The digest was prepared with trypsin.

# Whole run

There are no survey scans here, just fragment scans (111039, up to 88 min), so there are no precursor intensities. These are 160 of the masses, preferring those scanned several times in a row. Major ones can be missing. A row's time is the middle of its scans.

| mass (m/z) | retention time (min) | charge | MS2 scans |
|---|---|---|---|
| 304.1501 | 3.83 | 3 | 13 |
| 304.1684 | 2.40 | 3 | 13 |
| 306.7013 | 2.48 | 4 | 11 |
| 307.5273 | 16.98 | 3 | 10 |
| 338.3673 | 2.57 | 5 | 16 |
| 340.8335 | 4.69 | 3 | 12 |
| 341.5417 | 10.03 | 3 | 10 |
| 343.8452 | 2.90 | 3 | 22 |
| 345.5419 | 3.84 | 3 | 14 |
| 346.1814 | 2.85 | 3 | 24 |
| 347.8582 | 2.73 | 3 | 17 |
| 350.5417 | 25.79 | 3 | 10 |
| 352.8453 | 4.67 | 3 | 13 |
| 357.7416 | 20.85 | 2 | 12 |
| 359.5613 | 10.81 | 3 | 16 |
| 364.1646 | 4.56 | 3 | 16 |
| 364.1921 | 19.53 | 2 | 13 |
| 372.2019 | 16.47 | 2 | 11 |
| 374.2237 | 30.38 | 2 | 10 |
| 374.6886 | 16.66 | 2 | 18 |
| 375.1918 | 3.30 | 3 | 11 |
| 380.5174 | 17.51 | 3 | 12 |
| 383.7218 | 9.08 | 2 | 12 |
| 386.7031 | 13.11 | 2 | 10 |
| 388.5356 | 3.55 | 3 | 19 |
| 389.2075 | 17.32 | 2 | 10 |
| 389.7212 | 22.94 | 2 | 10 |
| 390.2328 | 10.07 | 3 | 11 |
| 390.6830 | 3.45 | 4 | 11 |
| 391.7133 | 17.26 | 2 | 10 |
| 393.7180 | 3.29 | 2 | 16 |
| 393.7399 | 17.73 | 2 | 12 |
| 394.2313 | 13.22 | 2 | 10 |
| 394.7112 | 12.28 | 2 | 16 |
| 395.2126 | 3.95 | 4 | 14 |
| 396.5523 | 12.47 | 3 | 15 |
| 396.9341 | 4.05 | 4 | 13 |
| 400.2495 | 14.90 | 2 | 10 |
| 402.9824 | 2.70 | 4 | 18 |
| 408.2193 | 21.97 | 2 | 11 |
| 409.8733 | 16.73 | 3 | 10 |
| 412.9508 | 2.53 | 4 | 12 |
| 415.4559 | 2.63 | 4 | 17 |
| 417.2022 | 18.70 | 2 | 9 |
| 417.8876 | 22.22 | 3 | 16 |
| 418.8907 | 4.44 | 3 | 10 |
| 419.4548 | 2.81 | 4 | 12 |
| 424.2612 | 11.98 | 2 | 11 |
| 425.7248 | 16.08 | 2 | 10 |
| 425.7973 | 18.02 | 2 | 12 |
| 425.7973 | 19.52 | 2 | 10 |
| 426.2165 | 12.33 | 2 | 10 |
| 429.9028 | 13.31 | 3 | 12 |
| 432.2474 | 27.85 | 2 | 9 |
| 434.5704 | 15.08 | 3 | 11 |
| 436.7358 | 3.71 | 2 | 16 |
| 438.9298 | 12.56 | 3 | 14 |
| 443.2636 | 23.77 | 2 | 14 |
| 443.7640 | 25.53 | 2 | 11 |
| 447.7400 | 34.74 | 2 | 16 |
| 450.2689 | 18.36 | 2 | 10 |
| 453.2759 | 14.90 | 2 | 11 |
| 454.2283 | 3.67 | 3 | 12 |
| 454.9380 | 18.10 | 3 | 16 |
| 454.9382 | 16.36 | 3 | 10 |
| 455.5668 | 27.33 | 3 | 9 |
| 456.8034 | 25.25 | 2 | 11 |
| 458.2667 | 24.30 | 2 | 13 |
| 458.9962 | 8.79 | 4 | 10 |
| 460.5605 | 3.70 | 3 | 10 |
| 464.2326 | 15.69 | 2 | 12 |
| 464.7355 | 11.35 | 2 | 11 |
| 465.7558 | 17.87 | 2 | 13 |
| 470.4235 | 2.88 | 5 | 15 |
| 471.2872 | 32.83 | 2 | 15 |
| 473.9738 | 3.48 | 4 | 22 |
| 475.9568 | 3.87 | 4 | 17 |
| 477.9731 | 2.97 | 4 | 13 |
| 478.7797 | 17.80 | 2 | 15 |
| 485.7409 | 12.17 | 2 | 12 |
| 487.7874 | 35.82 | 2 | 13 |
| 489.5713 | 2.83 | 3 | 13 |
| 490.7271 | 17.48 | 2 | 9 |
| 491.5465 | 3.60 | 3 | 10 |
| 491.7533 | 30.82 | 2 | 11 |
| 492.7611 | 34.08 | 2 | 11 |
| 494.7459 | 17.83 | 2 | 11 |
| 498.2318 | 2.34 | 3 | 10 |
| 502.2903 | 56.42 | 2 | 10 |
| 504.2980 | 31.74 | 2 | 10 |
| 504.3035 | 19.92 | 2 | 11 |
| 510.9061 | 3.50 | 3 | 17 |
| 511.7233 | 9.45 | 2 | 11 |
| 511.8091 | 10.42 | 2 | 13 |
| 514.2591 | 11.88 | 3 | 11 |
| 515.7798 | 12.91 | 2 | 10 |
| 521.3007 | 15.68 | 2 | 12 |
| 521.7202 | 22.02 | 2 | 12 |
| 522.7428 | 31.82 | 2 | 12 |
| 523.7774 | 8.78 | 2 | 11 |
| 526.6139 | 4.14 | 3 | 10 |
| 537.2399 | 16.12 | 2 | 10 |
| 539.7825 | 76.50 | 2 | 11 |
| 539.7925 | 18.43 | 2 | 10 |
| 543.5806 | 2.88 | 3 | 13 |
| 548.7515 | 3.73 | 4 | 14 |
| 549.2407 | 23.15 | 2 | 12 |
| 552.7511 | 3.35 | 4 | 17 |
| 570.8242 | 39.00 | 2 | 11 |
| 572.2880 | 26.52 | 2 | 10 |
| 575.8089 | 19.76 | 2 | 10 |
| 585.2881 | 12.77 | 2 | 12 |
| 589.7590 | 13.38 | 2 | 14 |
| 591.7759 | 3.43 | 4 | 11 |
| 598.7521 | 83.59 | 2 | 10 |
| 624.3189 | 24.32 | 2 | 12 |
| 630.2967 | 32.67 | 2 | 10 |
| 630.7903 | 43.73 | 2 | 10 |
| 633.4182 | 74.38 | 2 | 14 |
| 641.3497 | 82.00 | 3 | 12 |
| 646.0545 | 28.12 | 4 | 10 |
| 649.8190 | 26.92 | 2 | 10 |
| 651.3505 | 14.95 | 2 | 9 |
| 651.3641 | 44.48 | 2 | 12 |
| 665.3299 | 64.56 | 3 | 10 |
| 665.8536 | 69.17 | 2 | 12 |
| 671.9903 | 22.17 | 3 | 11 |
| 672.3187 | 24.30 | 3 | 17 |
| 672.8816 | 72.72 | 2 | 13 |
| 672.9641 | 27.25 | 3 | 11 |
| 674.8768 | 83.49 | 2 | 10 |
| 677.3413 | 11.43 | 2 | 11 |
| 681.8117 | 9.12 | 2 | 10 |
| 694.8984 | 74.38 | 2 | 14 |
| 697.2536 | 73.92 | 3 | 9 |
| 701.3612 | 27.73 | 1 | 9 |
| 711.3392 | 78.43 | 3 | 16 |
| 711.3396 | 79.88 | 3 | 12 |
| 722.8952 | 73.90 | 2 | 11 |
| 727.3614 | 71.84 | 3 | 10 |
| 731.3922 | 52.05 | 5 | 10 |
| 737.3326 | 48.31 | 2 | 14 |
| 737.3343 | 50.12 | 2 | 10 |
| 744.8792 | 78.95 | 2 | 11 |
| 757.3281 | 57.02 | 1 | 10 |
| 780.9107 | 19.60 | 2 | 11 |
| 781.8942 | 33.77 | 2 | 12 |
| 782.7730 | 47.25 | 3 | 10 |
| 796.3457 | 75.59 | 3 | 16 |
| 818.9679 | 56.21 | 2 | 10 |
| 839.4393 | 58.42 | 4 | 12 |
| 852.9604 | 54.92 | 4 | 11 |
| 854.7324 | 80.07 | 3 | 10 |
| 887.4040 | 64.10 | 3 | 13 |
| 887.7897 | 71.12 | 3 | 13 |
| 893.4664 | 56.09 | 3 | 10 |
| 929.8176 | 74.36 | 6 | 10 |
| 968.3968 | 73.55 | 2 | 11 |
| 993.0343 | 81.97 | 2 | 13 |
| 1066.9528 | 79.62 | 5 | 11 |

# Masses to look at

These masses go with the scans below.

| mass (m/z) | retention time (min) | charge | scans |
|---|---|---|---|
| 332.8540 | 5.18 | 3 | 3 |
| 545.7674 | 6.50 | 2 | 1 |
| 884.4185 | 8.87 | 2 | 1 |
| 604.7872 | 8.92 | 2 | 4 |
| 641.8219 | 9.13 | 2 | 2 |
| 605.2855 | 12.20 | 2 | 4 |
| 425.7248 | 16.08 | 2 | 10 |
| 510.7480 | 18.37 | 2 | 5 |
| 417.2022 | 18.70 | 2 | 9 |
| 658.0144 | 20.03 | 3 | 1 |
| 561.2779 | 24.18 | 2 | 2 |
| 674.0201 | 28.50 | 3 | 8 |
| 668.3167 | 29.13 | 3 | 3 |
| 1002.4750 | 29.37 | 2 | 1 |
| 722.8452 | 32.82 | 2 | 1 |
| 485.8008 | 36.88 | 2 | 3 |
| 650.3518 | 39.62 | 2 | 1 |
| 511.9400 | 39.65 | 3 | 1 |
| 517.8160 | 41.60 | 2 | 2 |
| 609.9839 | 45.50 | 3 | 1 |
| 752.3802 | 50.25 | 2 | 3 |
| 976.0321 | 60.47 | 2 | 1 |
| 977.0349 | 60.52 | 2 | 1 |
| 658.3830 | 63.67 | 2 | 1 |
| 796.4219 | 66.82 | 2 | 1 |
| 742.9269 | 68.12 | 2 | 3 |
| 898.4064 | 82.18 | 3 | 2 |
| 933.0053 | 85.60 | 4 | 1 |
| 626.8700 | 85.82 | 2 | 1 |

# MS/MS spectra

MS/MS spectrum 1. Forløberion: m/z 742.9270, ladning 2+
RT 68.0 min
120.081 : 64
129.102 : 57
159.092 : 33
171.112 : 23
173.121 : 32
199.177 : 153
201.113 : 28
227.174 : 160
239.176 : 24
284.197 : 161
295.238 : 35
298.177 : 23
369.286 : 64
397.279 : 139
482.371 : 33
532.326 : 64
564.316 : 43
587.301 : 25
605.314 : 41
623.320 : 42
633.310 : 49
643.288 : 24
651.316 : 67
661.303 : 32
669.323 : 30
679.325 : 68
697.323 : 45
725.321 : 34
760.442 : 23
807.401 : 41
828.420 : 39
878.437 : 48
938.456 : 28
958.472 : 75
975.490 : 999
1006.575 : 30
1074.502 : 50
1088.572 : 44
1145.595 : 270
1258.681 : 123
What each peak is:
* 564.316 = y4
* 807.401 = y6
* 878.437 = y7
* 975.490 = y8
* 1088.572 = y9
* 1145.595 = y10
* 1258.681 = y11
* 227.174 = b2
* 397.279 = b4
* 958.472 = y8-NH3
* 369.286 = a4
* 171.112 = internal-IG
* 284.197 = internal-LIG
* 120.081 = immonium F
Top candidate: LLIGLPAQDELRF
ID confidence: firm

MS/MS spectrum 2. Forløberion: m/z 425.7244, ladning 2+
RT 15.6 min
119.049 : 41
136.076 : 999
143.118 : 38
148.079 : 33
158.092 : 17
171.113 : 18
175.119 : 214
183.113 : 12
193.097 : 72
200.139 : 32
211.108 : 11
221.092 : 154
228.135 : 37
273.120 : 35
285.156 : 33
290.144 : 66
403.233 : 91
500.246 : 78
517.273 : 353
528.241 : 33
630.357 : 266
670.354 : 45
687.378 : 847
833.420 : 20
What each peak is:
* 175.119 = y1
* 290.144 = y2
* 403.233 = y3
* 517.273 = y4
* 630.357 = y5
* 687.378 = y6
* 221.092 = b2
* 158.092 = y1-NH3
* 273.120 = y2-NH3
* 500.246 = y4-NH3
* 670.354 = y6-NH3
* 193.097 = a2
* 143.118 = internal-GL-CO
* 171.113 = internal-GL
* 200.139 = internal-LN-CO
* 228.135 = internal-LN
* 285.156 = internal-GLN
* 136.076 = immonium Y
Top candidate: YGLNIDR
ID confidence: firm

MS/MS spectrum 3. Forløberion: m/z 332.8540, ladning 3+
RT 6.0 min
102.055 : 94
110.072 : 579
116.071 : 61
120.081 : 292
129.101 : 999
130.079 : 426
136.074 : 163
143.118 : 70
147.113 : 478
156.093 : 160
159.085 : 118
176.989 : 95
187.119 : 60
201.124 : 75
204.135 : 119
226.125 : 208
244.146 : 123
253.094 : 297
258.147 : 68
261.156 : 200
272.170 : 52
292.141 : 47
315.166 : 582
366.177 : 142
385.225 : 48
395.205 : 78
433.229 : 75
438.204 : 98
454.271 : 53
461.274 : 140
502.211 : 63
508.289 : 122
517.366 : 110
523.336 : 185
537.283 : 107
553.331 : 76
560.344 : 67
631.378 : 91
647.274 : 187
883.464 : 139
What each peak is:
* 147.113 = y1
* 261.156 = y2
* 461.274 = y4
* 560.344 = y5
* 631.378 = y6
* 883.464 = y8
* 366.177 = b3
* 129.101 = y1-H2O
* 433.229 = y8-H2O^2
* 201.124 = a2
* 258.147 = internal-AVS
* 315.166 = internal-SLN
* 395.205 = internal-HAVS
* 110.072 = immonium H
Top candidate: LDHAVSLNK
ID confidence: firm

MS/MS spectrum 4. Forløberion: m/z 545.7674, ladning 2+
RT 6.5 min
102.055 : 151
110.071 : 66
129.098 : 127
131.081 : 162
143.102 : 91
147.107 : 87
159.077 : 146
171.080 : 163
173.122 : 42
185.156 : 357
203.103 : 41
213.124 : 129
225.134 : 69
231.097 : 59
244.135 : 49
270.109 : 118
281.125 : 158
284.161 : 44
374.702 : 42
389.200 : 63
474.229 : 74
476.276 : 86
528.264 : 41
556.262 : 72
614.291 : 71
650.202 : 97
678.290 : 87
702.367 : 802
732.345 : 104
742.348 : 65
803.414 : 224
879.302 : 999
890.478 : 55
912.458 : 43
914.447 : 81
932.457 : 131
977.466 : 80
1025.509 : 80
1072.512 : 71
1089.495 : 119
What each peak is:
* 476.276 = y4
* 702.367 = y6
* 803.414 = y7
* 932.457 = y8
* 159.077 = b2
* 914.447 = y8-H2O
* 270.109 = b3-H2O
* 131.081 = a2
* 556.262 = internal-PESLE
* 102.055 = immonium E
Top candidate: GTETPESLEK
ID confidence: good

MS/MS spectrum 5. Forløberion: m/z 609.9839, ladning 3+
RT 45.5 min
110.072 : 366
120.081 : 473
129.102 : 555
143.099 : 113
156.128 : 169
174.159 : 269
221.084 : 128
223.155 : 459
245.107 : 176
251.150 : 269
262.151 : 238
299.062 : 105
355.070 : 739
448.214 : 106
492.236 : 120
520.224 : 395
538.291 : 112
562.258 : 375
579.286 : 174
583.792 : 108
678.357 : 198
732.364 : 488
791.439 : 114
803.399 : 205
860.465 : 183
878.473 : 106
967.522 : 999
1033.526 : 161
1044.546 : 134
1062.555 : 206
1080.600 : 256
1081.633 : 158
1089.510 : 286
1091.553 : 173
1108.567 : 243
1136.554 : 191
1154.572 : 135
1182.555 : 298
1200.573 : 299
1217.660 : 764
What each peak is:
* 262.151 = y2
* 448.214 = y4
* 562.258 = y5
* 732.364 = y7
* 803.399 = y8
* 579.286 = b5
* 678.357 = b6
* 791.439 = b7
* 878.473 = b8
* 860.465 = b8-H2O
* 110.072 = immonium H
* 120.081 = immonium F
Top candidate: IDNHVVLSFAGLNADSR
ID confidence: firm

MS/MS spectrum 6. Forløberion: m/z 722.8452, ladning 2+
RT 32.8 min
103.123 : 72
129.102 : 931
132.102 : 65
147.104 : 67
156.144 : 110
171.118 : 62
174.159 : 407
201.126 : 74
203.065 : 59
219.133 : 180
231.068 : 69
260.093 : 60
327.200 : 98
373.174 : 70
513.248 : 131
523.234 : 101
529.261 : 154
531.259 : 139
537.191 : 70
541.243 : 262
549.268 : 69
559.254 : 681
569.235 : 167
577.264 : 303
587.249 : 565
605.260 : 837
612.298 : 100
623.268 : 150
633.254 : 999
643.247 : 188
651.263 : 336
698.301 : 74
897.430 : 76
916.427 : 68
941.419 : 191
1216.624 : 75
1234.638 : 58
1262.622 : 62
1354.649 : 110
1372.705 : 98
What each peak is:
* 132.102 = y1
* 219.133 = y2
* 916.427 = y9
* 529.261 = b5
* 941.419 = b9
* 373.174 = y4-H2O
* 203.065 = a2
Top candidate: DDVKAPEGELGDSL
ID confidence: fair

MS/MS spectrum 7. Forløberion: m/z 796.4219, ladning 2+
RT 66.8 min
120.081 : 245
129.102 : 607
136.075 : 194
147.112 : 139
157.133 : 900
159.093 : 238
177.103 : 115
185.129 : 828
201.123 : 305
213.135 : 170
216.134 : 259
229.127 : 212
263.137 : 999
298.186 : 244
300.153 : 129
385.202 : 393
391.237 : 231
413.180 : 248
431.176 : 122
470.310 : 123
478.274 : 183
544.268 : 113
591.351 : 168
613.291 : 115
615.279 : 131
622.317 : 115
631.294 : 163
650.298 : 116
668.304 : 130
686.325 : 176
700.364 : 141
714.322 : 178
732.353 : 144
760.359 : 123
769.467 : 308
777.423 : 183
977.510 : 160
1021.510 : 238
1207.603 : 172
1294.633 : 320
What each peak is:
* 263.137 = y2
* 391.237 = y3
* 478.274 = y4
* 591.351 = y5
* 1021.510 = y9
* 1207.603 = y10
* 1294.633 = y11
* 185.129 = b2
* 157.133 = a2
* 201.123 = internal-LS
* 216.134 = internal-SK
* 431.176 = internal-DESV
* 120.081 = immonium F
* 159.093 = immonium W
Top candidate: AILSWDESVLSKPF
ID confidence: firm

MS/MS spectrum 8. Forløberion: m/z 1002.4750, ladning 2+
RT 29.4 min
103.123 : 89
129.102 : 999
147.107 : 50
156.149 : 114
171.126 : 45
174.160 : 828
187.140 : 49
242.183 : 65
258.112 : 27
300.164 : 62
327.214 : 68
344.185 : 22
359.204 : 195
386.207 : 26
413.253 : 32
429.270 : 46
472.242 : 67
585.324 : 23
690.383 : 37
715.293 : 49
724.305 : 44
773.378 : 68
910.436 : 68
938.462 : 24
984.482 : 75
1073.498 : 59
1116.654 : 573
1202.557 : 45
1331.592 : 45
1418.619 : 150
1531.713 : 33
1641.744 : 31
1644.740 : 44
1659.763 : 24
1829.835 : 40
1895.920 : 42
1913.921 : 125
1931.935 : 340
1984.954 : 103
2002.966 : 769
What each peak is:
* 359.204 = y3
* 773.378 = y7
* 910.436 = y8
* 1073.498 = y9
* 1202.557 = y10
* 1331.592 = y11
* 1418.619 = y12
* 1531.713 = y13
* 1659.763 = y14
* 344.185 = b3
* 472.242 = b4
* 585.324 = b5
* 1644.740 = b14
* 1641.744 = y14-H2O
* 187.140 = a2
Top candidate: TLEQISEEYHGEIDPSR picked at isotope +1
ID confidence: firm

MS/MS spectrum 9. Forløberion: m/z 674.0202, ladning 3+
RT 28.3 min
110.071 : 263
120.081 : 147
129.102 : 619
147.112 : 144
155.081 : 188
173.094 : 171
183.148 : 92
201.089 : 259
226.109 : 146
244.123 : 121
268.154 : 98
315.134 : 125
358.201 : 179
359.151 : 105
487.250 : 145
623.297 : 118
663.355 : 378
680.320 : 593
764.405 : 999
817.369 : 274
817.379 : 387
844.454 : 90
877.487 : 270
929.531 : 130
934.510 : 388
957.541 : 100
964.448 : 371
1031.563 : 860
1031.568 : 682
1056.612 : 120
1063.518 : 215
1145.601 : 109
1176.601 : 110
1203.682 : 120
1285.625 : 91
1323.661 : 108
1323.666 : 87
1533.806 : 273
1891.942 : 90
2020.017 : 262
What each peak is:
* 147.112 = y1
* 623.297 = y7
* 680.320 = y8
* 817.379 = y9
* 964.448 = y10
* 1063.518 = y11
* 1176.601 = y12
* 1323.666 = y13
* 1533.806 = y15
* 1891.942 = y18
* 359.151 = b3
* 487.250 = b4
* 844.454 = b7
* 957.541 = b8
* 1056.612 = b9
* 1203.682 = b10
* 129.102 = y1-H2O
* 110.071 = immonium H
* 120.081 = immonium F
Top candidate: KDDKPLFLVFHGGSGSSTK
ID confidence: firm

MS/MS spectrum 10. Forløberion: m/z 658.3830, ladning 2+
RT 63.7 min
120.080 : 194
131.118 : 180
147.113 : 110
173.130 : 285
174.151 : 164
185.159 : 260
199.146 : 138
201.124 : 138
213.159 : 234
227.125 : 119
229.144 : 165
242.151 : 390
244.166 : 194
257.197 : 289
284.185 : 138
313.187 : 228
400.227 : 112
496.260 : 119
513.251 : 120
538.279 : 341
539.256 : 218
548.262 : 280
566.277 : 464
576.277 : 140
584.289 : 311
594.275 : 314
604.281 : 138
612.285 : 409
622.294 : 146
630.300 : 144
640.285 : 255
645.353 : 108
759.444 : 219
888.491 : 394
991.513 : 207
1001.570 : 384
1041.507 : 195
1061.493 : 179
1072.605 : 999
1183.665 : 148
What each peak is: no ion series assigned
Top candidate: no peptide assigned

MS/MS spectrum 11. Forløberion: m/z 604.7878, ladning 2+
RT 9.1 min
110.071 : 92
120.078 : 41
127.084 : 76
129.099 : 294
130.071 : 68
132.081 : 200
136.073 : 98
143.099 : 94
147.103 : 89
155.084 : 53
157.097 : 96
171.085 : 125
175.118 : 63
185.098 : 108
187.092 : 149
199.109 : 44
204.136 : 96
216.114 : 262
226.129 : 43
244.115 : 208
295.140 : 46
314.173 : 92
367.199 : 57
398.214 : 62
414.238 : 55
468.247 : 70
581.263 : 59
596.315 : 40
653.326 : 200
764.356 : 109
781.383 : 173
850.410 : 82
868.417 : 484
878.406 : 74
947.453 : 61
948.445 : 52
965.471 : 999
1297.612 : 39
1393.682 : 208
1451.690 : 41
What each peak is:
* 204.136 = y2
* 367.199 = y3
* 468.247 = y4
* 653.326 = y6
* 781.383 = y7
* 868.417 = y8
* 965.471 = y9
* 764.356 = y7-NH3
* 850.410 = y8-H2O
* 947.453 = y9-H2O
* 948.445 = y9-NH3
* 216.114 = a2
* 136.073 = immonium Y
Top candidate: GWPSQGQTYGK
ID confidence: firm

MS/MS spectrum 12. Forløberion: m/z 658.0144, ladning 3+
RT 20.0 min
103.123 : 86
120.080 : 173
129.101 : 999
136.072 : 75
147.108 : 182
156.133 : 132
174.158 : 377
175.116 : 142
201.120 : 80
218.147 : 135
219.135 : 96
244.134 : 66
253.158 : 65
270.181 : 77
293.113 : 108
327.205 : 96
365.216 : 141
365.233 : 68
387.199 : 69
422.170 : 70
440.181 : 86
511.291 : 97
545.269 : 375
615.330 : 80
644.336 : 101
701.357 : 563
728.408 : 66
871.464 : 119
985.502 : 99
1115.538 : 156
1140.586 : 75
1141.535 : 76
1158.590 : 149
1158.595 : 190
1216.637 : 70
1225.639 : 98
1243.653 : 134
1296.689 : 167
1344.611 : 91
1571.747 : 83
What each peak is:
* 175.116 = y1
* 387.199 = y3
* 545.269 = y5
* 644.336 = y6
* 701.357 = y7
* 871.464 = y9
* 985.502 = y10
* 615.330 = b5
* 728.408 = b6
* 1158.595 = b11
* 1140.586 = b11-H2O
* 270.181 = internal-LGV
* 327.205 = internal-GLGV
Top candidate: IRPTM[Oxidation]IGTTNGLGVGTPDR
ID confidence: fair
Other possibilities: IRP[Oxidation]TMIGTTNGLGVGTPDR [speculative]
Too few site-determining ions to place the modification firmly.

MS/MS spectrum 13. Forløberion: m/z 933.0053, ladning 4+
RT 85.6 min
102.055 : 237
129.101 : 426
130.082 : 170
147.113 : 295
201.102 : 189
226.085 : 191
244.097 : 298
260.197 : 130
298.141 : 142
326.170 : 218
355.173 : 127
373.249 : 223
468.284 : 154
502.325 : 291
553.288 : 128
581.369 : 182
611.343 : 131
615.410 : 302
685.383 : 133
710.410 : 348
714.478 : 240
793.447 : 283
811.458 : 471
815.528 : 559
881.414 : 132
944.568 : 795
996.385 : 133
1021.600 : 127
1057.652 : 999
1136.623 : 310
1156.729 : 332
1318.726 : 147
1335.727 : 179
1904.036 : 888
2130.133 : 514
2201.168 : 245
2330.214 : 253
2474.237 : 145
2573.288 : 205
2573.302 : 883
What each peak is:
* 147.113 = y1
* 260.197 = y2
* 502.325 = y4
* 615.410 = y5
* 714.478 = y6
* 815.528 = y7
* 944.568 = y8
* 1057.652 = y9
* 1156.729 = y10
* 468.284 = b5
* 581.369 = b6
* 710.410 = b7
* 811.458 = b8
* 1021.600 = b10
* 1136.623 = b11
* 1904.036 = b18
* 2130.133 = b20
* 2201.168 = b21
* 2330.214 = b22
* 2573.302 = b24
* 129.101 = y1-H2O
* 793.447 = b8-H2O
* 1318.726 = b13-H2O
* 298.141 = internal-PEA
* 326.170 = internal-PID
* 611.343 = internal-PASLLE
* 102.055 = immonium E
Top candidate: VPASLLETPIDLSLKPNDPEAENEVLETVLELIK
ID confidence: good

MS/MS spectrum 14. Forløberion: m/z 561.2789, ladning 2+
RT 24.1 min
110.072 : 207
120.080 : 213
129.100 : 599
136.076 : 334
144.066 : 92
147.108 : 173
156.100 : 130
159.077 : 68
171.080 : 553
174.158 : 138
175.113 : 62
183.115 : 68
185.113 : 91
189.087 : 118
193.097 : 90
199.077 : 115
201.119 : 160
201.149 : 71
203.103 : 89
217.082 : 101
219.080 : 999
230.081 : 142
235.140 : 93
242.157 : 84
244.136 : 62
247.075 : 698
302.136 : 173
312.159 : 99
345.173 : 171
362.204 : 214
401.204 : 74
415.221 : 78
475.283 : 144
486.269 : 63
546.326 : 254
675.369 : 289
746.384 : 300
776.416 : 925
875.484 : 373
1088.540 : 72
What each peak is:
* 362.204 = y3
* 475.283 = y4
* 546.326 = y5
* 675.369 = y6
* 776.416 = y7
* 875.484 = y8
* 247.075 = b2
* 345.173 = y3-NH3
* 219.080 = a2
* 302.136 = internal-TEA
* 401.204 = internal-VTEA
* 415.221 = internal-TEAI
Top candidate: DMVTEAIQSK
ID confidence: firm

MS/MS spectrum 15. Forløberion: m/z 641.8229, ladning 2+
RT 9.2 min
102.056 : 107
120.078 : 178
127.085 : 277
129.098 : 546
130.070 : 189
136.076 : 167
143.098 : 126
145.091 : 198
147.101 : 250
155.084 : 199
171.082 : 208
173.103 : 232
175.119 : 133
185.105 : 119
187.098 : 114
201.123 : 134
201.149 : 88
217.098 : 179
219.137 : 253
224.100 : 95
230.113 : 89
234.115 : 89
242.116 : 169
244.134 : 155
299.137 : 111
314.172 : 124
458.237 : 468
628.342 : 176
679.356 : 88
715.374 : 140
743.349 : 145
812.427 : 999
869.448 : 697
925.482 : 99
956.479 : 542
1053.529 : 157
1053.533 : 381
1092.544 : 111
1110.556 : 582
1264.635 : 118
What each peak is:
* 175.119 = y1
* 458.237 = y4
* 628.342 = y6
* 715.374 = y7
* 812.427 = y8
* 869.448 = y9
* 956.479 = y10
* 1053.533 = y11
* 1110.556 = y12
* 230.113 = b3
* 1092.544 = y12-H2O
* 155.084 = b2-H2O
* 299.137 = internal-GPSG
* 102.056 = immonium E
Top candidate: TAGPSGPSGLPGER
ID confidence: firm

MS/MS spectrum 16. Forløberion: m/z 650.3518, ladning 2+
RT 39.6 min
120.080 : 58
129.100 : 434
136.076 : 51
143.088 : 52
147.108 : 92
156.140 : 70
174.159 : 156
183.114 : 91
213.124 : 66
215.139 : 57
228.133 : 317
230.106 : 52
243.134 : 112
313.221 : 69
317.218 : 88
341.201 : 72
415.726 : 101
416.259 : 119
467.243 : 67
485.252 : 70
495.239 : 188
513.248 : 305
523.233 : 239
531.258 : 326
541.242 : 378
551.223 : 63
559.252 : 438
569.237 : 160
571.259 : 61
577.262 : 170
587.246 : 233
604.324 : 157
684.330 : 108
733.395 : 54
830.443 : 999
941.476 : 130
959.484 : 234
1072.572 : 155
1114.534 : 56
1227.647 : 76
What each peak is:
* 317.218 = y3
* 733.395 = y7
* 830.443 = y8
* 415.726 = y8^2
* 959.484 = y9
* 1072.572 = y10
* 228.133 = b3
* 941.476 = y9-H2O
Top candidate: AGVLEPEGMVGIK
ID confidence: good

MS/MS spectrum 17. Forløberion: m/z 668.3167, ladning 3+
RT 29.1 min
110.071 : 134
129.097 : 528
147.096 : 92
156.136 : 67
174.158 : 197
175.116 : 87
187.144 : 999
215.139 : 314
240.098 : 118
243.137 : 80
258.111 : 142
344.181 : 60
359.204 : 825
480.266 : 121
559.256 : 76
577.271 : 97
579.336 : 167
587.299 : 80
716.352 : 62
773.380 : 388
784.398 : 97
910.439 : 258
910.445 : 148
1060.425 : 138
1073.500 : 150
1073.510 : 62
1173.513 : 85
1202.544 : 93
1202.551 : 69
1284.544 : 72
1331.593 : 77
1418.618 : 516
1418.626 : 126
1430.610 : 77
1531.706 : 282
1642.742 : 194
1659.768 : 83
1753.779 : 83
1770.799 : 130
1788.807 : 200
What each peak is:
* 359.204 = y3
* 716.352 = y6
* 773.380 = y7
* 910.439 = y8
* 1073.500 = y9
* 1202.544 = y10
* 1331.593 = y11
* 1418.618 = y12
* 1531.706 = y13
* 1659.768 = y14
* 1788.807 = y15
* 215.139 = b2
* 344.181 = b3
* 1642.742 = y14-NH3
* 1770.799 = y15-H2O
* 187.144 = a2
* 243.137 = internal-LE
* 110.071 = immonium H
Top candidate: TLEQISEEYHGEIDPSR
ID confidence: firm

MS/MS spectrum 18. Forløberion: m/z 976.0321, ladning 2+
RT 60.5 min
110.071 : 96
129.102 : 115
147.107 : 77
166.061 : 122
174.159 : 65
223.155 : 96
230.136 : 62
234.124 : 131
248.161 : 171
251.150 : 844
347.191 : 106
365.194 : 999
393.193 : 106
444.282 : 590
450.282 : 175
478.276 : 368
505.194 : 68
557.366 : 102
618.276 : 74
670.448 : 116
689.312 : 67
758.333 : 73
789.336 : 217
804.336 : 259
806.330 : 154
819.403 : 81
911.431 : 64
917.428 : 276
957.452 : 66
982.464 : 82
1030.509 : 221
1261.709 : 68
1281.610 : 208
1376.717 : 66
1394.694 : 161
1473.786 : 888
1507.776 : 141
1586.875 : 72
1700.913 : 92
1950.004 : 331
What each peak is:
* 248.161 = y2
* 444.282 = y4
* 557.366 = y5
* 670.448 = y6
* 1261.709 = y11
* 1376.717 = y12
* 1473.786 = y13
* 1586.875 = y14
* 1700.913 = y15
* 251.150 = b2
* 365.194 = b3
* 478.276 = b4
* 819.403 = b7
* 982.464 = b8
* 1281.610 = b11
* 1394.694 = b12
* 1507.776 = b13
* 129.102 = y1-H2O
* 223.155 = a2
* 450.282 = a4
* 505.194 = internal-PDEY
* 618.276 = internal-PDEYL
* 689.312 = internal-PDEYLA
* 110.071 = immonium H
Top candidate: LHNIPDEYLADLLPVTK
ID confidence: firm

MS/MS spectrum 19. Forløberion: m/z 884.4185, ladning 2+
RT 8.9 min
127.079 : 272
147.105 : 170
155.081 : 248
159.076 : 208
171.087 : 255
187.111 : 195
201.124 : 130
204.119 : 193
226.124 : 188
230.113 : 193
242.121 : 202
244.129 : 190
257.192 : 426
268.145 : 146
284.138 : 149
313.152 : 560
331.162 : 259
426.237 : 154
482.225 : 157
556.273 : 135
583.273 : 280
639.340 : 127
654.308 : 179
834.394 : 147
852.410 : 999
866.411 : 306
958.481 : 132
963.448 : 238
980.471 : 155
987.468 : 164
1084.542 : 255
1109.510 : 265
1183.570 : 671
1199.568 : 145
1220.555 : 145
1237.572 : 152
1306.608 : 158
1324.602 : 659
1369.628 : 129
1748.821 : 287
What each peak is:
* 482.225 = y4
* 583.273 = y5
* 654.308 = y6
* 852.410 = y8
* 980.471 = y9
* 1109.510 = y10
* 1237.572 = y11
* 1324.602 = y12
* 159.076 = b2
* 230.113 = b3
* 331.162 = b4
* 834.394 = y8-H2O
* 963.448 = y9-NH3
* 313.152 = b4-H2O
* 426.237 = b5-H2O
* 201.124 = internal-IS
* 244.129 = internal-AAT
Top candidate: SAATISQEQPTATYDGK
ID confidence: good

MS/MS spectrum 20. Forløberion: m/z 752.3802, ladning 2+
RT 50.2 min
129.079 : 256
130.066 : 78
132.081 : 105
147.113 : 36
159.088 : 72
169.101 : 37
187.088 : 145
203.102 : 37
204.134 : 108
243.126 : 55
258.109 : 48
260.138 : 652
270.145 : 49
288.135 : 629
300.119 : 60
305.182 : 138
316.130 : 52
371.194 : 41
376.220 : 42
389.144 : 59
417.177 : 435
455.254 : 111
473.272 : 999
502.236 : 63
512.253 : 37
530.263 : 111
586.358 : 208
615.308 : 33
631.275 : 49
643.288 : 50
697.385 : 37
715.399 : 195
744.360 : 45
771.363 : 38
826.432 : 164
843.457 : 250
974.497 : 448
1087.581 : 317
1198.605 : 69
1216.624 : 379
What each peak is:
* 147.113 = y1
* 204.134 = y2
* 305.182 = y3
* 376.220 = y4
* 473.272 = y5
* 586.358 = y6
* 715.399 = y7
* 843.457 = y8
* 974.497 = y9
* 1087.581 = y10
* 1216.624 = y11
* 288.135 = b2
* 417.177 = b3
* 530.263 = b4
* 697.385 = y7-H2O
* 826.432 = y8-NH3
* 1198.605 = y11-H2O
* 512.253 = b4-H2O
* 643.288 = b5-H2O
* 260.138 = a2
* 258.109 = internal-QE
* 270.145 = internal-PAT
* 316.130 = internal-WE
* 371.194 = internal-QEL
* 502.236 = internal-ELMQ
Top candidate: TWELMQELPATGK
ID confidence: firm

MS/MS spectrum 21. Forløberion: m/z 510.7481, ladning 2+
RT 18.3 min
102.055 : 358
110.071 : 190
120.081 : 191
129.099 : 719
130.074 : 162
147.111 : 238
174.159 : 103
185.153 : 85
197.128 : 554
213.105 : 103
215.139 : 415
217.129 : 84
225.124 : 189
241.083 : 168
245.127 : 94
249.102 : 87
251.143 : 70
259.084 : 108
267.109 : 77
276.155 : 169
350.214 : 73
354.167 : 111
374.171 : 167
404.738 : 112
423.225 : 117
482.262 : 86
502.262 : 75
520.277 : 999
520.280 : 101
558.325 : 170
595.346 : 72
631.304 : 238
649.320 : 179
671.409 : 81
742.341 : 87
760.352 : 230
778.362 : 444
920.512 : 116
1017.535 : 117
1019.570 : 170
What each peak is:
* 147.111 = y1
* 276.155 = y2
* 423.225 = y3
* 520.277 = y4
* 649.320 = y5
* 778.362 = y6
* 502.262 = y4-H2O
* 631.304 = y5-H2O
* 760.352 = y6-H2O
* 225.124 = b2-H2O
* 354.167 = b3-H2O
* 102.055 = a1
* 215.139 = a2
* 245.127 = internal-PF
* 374.171 = internal-EPF
* 120.081 = immonium F
Top candidate: ELEEPFEK
ID confidence: firm

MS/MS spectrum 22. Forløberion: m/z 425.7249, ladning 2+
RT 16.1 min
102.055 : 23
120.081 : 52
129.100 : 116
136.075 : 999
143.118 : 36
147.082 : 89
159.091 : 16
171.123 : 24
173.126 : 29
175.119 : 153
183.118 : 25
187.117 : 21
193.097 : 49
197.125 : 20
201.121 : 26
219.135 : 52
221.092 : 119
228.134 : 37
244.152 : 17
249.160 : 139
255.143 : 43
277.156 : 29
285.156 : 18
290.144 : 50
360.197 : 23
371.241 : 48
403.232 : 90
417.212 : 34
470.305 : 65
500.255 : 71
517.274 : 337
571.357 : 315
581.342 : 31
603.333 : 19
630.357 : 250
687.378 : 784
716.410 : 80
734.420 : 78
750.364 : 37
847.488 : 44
The same precursor as scan 2. Recurring here: scan 2's b2, y1, y2, y3, y4, y5 and y6.
What each peak is:
* 175.119 = y1
* 290.144 = y2
* 403.232 = y3
* 517.274 = y4
* 630.357 = y5
* 687.378 = y6
* 221.092 = b2
* 193.097 = a2
* 417.212 = precursor-NH3^2
* 228.134 = internal-LN
* 285.156 = internal-GLN
* 136.075 = immonium Y
Top candidate: YGLNIDR
ID confidence: firm
Further peaks fit a co-eluting peptide: LYTVVPR (2+, m/z 424.26): b2 277.156, y3 371.241, y4 470.305, y5 571.357, y6 734.420

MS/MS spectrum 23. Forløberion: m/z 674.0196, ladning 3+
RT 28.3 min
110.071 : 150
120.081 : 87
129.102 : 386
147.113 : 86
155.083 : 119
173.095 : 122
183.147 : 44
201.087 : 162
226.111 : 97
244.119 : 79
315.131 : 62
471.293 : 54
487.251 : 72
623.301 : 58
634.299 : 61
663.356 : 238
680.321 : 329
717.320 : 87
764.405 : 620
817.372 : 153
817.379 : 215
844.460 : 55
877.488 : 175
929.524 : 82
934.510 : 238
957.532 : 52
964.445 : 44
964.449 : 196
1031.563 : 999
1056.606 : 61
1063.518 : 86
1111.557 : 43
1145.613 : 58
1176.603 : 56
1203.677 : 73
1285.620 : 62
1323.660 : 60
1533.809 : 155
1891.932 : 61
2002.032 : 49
Same precursor as scan 9 and at about the same time. The peaks in common include scan 9's y8, y9, y10, y11, y12, y13, y15 and y18.
What each peak is:
* 147.113 = y1
* 623.301 = y7
* 680.321 = y8
* 817.379 = y9
* 964.449 = y10
* 1063.518 = y11
* 1176.603 = y12
* 1323.660 = y13
* 1533.809 = y15
* 1891.932 = y18
* 487.251 = b4
* 844.460 = b7
* 957.532 = b8
* 1056.606 = b9
* 1203.677 = b10
* 129.102 = y1-H2O
* 471.293 = internal-PLFL
* 110.071 = immonium H
* 120.081 = immonium F
Top candidate: KDDKPLFLVFHGGSGSSTK
ID confidence: firm

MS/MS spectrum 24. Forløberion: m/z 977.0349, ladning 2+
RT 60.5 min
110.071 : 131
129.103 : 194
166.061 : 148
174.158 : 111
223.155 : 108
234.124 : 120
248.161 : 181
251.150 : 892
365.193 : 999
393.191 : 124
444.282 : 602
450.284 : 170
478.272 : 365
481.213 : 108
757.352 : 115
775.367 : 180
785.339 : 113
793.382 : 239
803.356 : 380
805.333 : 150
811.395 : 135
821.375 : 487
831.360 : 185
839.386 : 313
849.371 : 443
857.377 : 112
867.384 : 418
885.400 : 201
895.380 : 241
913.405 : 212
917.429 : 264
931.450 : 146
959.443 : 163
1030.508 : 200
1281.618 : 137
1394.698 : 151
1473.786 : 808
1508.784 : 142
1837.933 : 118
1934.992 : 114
What each peak is:
* 248.161 = y2
* 444.282 = y4
* 1473.786 = y13
* 251.150 = b2
* 365.193 = b3
* 478.272 = b4
* 1281.618 = b11
* 1394.698 = b12
* 129.103 = y1-H2O
* 223.155 = a2
* 450.284 = a4
* 110.071 = immonium H
Top candidate: LHNIPDEYLADLLPVTK picked at isotope +2
ID confidence: firm

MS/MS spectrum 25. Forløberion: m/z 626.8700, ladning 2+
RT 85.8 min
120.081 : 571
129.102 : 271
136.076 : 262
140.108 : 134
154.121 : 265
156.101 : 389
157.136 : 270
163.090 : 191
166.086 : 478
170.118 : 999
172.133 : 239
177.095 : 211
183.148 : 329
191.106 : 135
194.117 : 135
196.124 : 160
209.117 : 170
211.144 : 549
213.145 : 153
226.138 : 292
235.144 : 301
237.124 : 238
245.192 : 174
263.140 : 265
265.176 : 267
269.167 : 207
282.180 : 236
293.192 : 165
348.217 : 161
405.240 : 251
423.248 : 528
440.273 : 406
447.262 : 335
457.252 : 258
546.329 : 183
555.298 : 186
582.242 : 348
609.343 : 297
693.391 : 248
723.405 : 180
What each peak is:
* 166.086 = y1
* 237.124 = y2
* 447.262 = y4
* 263.140 = b2
* 546.329 = b5
* 693.391 = b6
* 235.144 = a2
* 282.180 = internal-PLA
* 120.081 = immonium F
* 136.076 = immonium Y
Top candidate: YVVLAFIPLAF
ID confidence: firm

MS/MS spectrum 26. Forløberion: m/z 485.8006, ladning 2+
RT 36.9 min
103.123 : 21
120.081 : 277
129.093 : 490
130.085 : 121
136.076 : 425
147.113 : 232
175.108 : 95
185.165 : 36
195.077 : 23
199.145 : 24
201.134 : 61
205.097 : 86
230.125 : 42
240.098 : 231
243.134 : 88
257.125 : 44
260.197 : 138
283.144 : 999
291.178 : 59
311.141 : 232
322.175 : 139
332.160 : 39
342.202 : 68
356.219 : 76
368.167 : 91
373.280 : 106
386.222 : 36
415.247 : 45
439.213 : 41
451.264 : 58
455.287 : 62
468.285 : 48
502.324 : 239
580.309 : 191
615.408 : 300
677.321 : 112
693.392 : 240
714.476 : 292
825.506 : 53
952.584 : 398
What each peak is:
* 147.113 = y1
* 260.197 = y2
* 373.280 = y3
* 502.324 = y4
* 615.408 = y5
* 714.476 = y6
* 257.125 = b2
* 130.085 = y1-NH3
* 825.506 = y7-NH3
* 240.098 = b2-NH3
* 451.264 = b4-H2O
* 580.309 = b5-H2O
* 693.392 = b6-H2O
* 342.202 = internal-VIE
* 356.219 = internal-IEL
* 455.287 = internal-VIEL
Top candidate: QQVIELLK
ID confidence: firm

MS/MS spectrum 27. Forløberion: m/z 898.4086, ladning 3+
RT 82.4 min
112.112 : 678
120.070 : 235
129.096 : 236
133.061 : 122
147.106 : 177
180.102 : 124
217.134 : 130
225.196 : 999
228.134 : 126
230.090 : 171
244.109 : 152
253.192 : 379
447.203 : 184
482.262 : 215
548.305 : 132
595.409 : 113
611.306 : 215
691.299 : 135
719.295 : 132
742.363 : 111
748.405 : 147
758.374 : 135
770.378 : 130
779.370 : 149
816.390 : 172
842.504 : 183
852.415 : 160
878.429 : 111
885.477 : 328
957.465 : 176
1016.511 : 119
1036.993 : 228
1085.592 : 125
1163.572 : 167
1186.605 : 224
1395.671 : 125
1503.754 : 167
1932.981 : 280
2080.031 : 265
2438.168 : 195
What each peak is: no ion series assigned
Top candidate: unassigned

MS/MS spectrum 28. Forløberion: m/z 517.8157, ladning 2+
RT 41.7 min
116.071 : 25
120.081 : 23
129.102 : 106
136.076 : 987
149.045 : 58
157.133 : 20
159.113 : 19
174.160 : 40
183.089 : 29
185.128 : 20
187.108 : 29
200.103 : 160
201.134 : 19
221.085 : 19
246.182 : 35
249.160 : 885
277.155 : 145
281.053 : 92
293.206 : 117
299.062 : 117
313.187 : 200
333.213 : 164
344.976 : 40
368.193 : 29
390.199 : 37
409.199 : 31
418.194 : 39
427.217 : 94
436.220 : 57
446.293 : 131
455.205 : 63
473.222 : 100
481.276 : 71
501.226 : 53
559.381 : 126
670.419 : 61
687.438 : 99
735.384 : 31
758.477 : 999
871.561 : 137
What each peak is:
* 246.182 = y2
* 333.213 = y3
* 446.293 = y4
* 559.381 = y5
* 687.438 = y6
* 758.477 = y7
* 871.561 = y8
* 277.155 = b2
* 129.102 = y1-H2O
* 670.419 = y6-NH3
* 249.160 = a2
* 157.133 = internal-IA-CO
* 159.113 = internal-SV-CO
* 185.128 = internal-IA
* 187.108 = internal-SV
* 200.103 = internal-AQ
* 313.187 = internal-IAQ
* 136.076 = immonium Y
Top candidate: YIAQLLSVK
ID confidence: firm

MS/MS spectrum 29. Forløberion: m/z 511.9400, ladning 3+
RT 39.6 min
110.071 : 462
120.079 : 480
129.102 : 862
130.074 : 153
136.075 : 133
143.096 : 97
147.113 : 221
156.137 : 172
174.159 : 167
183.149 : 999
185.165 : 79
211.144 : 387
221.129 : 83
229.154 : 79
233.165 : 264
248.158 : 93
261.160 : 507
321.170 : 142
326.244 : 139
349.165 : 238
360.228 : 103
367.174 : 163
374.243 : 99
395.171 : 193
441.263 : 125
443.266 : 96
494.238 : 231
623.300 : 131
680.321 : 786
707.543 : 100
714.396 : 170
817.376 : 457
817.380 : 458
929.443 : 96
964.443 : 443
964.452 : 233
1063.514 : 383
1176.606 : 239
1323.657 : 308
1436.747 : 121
Against scan 23, the neutral mass is about 486.24 Da lighter. Recurring here: that scan's y1, y7, y8, y9, y10, y11, y12 and y13.
What each peak is:
* 147.113 = y1
* 248.158 = y2
* 623.300 = y7
* 680.321 = y8
* 817.380 = y9
* 964.452 = y10
* 1063.514 = y11
* 1176.606 = y12
* 1323.657 = y13
* 1436.747 = y14
* 211.144 = b2
* 129.102 = y1-H2O
* 183.149 = a2
* 233.165 = internal-LF-CO
* 261.160 = internal-LF
* 360.228 = internal-FLV
* 374.243 = internal-LFL
* 110.071 = immonium H
* 120.079 = immonium F
Top candidate: PLFLVFHGGSGSSTK
ID confidence: firm

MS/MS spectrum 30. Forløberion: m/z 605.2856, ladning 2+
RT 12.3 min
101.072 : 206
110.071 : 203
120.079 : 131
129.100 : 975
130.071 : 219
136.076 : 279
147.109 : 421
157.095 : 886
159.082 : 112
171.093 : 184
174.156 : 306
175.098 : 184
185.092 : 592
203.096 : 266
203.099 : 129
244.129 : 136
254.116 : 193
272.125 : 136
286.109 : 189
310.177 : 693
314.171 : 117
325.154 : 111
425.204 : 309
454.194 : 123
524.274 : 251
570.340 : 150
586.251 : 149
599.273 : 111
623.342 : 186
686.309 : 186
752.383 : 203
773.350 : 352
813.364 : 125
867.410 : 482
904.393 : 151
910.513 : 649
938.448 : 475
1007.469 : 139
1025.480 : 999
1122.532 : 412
What each peak is:
* 310.177 = y2
* 425.204 = y3
* 524.274 = y4
* 623.342 = y5
* 752.383 = y6
* 867.410 = y7
* 938.448 = y8
* 1025.480 = y9
* 1122.532 = y10
* 185.092 = b2
* 272.125 = b3
* 1007.469 = y9-H2O
* 254.116 = b3-H2O
* 325.154 = b4-H2O
* 157.095 = a2
* 244.129 = a3
* 314.171 = internal-VVD
* 136.076 = immonium Y
Top candidate: SPSADEVVDYK
ID confidence: firm

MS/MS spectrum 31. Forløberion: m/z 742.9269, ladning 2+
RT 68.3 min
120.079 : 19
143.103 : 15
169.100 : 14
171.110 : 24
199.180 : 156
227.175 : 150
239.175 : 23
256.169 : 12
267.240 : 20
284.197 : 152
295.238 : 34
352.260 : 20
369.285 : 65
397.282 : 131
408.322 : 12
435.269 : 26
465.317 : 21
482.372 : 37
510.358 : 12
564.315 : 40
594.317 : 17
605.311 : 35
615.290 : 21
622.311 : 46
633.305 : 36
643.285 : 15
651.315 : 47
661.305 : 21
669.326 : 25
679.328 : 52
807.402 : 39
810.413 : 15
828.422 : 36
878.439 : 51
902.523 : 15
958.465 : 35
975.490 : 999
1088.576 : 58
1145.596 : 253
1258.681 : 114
The same precursor as scan 1 and at about the same time. Recurring here: that scan's b4, y4, y6, y7, y8, y9, y10 and y11.
What each peak is:
* 435.269 = y3
* 564.315 = y4
* 807.402 = y6
* 878.439 = y7
* 975.490 = y8
* 1088.576 = y9
* 1145.596 = y10
* 1258.681 = y11
* 227.175 = b2
* 397.282 = b4
* 958.465 = y8-NH3
* 199.180 = a2
* 369.285 = a4
* 284.197 = internal-LIG
* 120.079 = immonium F
Top candidate: LLIGLPAQDELRF
ID confidence: firm

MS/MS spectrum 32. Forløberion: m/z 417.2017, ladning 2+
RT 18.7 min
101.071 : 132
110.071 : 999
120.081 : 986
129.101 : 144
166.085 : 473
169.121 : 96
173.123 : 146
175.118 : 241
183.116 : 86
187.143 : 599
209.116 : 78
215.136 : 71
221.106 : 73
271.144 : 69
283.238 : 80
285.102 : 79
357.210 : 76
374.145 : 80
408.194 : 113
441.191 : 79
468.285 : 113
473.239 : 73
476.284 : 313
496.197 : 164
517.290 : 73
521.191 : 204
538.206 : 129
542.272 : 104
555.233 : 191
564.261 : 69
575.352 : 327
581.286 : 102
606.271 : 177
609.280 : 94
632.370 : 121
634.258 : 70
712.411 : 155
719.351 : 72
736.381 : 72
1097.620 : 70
What each peak is:
* 166.085 = y1
* 719.351 = y6
* 408.194 = b4
* 555.233 = b5
* 538.206 = b5-NH3
* 285.102 = internal-HM[Oxidation]
* 441.191 = internal-GVHM[Oxidation]
* 110.071 = immonium H
* 120.081 = immonium F
Top candidate: NGVHM[Oxidation]IF
ID confidence: firm

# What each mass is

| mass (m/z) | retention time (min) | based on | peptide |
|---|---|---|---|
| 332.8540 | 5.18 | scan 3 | LDHAVSLNK |
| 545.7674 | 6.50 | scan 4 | GTETPESLEK |
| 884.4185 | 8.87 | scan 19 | SAATISQEQPTATYDGK |
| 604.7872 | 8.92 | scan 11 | GWPSQGQTYGK |
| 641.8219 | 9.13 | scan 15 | TAGPSGPSGLPGER |
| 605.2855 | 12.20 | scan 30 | SPSADEVVDYK |
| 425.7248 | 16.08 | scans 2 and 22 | YGLNIDR |
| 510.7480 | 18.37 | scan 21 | ELEEPFEK |
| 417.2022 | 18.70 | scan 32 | NGVHM[Oxidation]IF |
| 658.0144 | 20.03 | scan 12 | IRPTM[Oxidation]IGTTNGLGVGTPDR (site uncertain) |
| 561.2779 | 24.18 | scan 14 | DMVTEAIQSK |
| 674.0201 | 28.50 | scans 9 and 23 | KDDKPLFLVFHGGSGSSTK |
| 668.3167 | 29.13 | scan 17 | TLEQISEEYHGEIDPSR |
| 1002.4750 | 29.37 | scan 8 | TLEQISEEYHGEIDPSR picked at isotope +1 |
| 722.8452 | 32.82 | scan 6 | DDVKAPEGELGDSL (uncertain) |
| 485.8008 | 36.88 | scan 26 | QQVIELLK |
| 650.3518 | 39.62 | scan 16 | AGVLEPEGMVGIK |
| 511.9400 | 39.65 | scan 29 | PLFLVFHGGSGSSTK |
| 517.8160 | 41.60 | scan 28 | YIAQLLSVK |
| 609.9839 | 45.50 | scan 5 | IDNHVVLSFAGLNADSR |
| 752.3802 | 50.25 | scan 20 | TWELMQELPATGK |
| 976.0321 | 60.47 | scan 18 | LHNIPDEYLADLLPVTK |
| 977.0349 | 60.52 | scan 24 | LHNIPDEYLADLLPVTK picked at isotope +2 |
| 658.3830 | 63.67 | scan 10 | unlabelled |
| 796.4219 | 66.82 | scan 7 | AILSWDESVLSKPF |
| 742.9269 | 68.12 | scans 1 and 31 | LLIGLPAQDELRF |
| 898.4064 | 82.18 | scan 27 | unlabelled |
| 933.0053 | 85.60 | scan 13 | VPASLLETPIDLSLKPNDPEAENEVLETVLELIK |
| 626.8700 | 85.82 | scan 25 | YVVLAFIPLAF |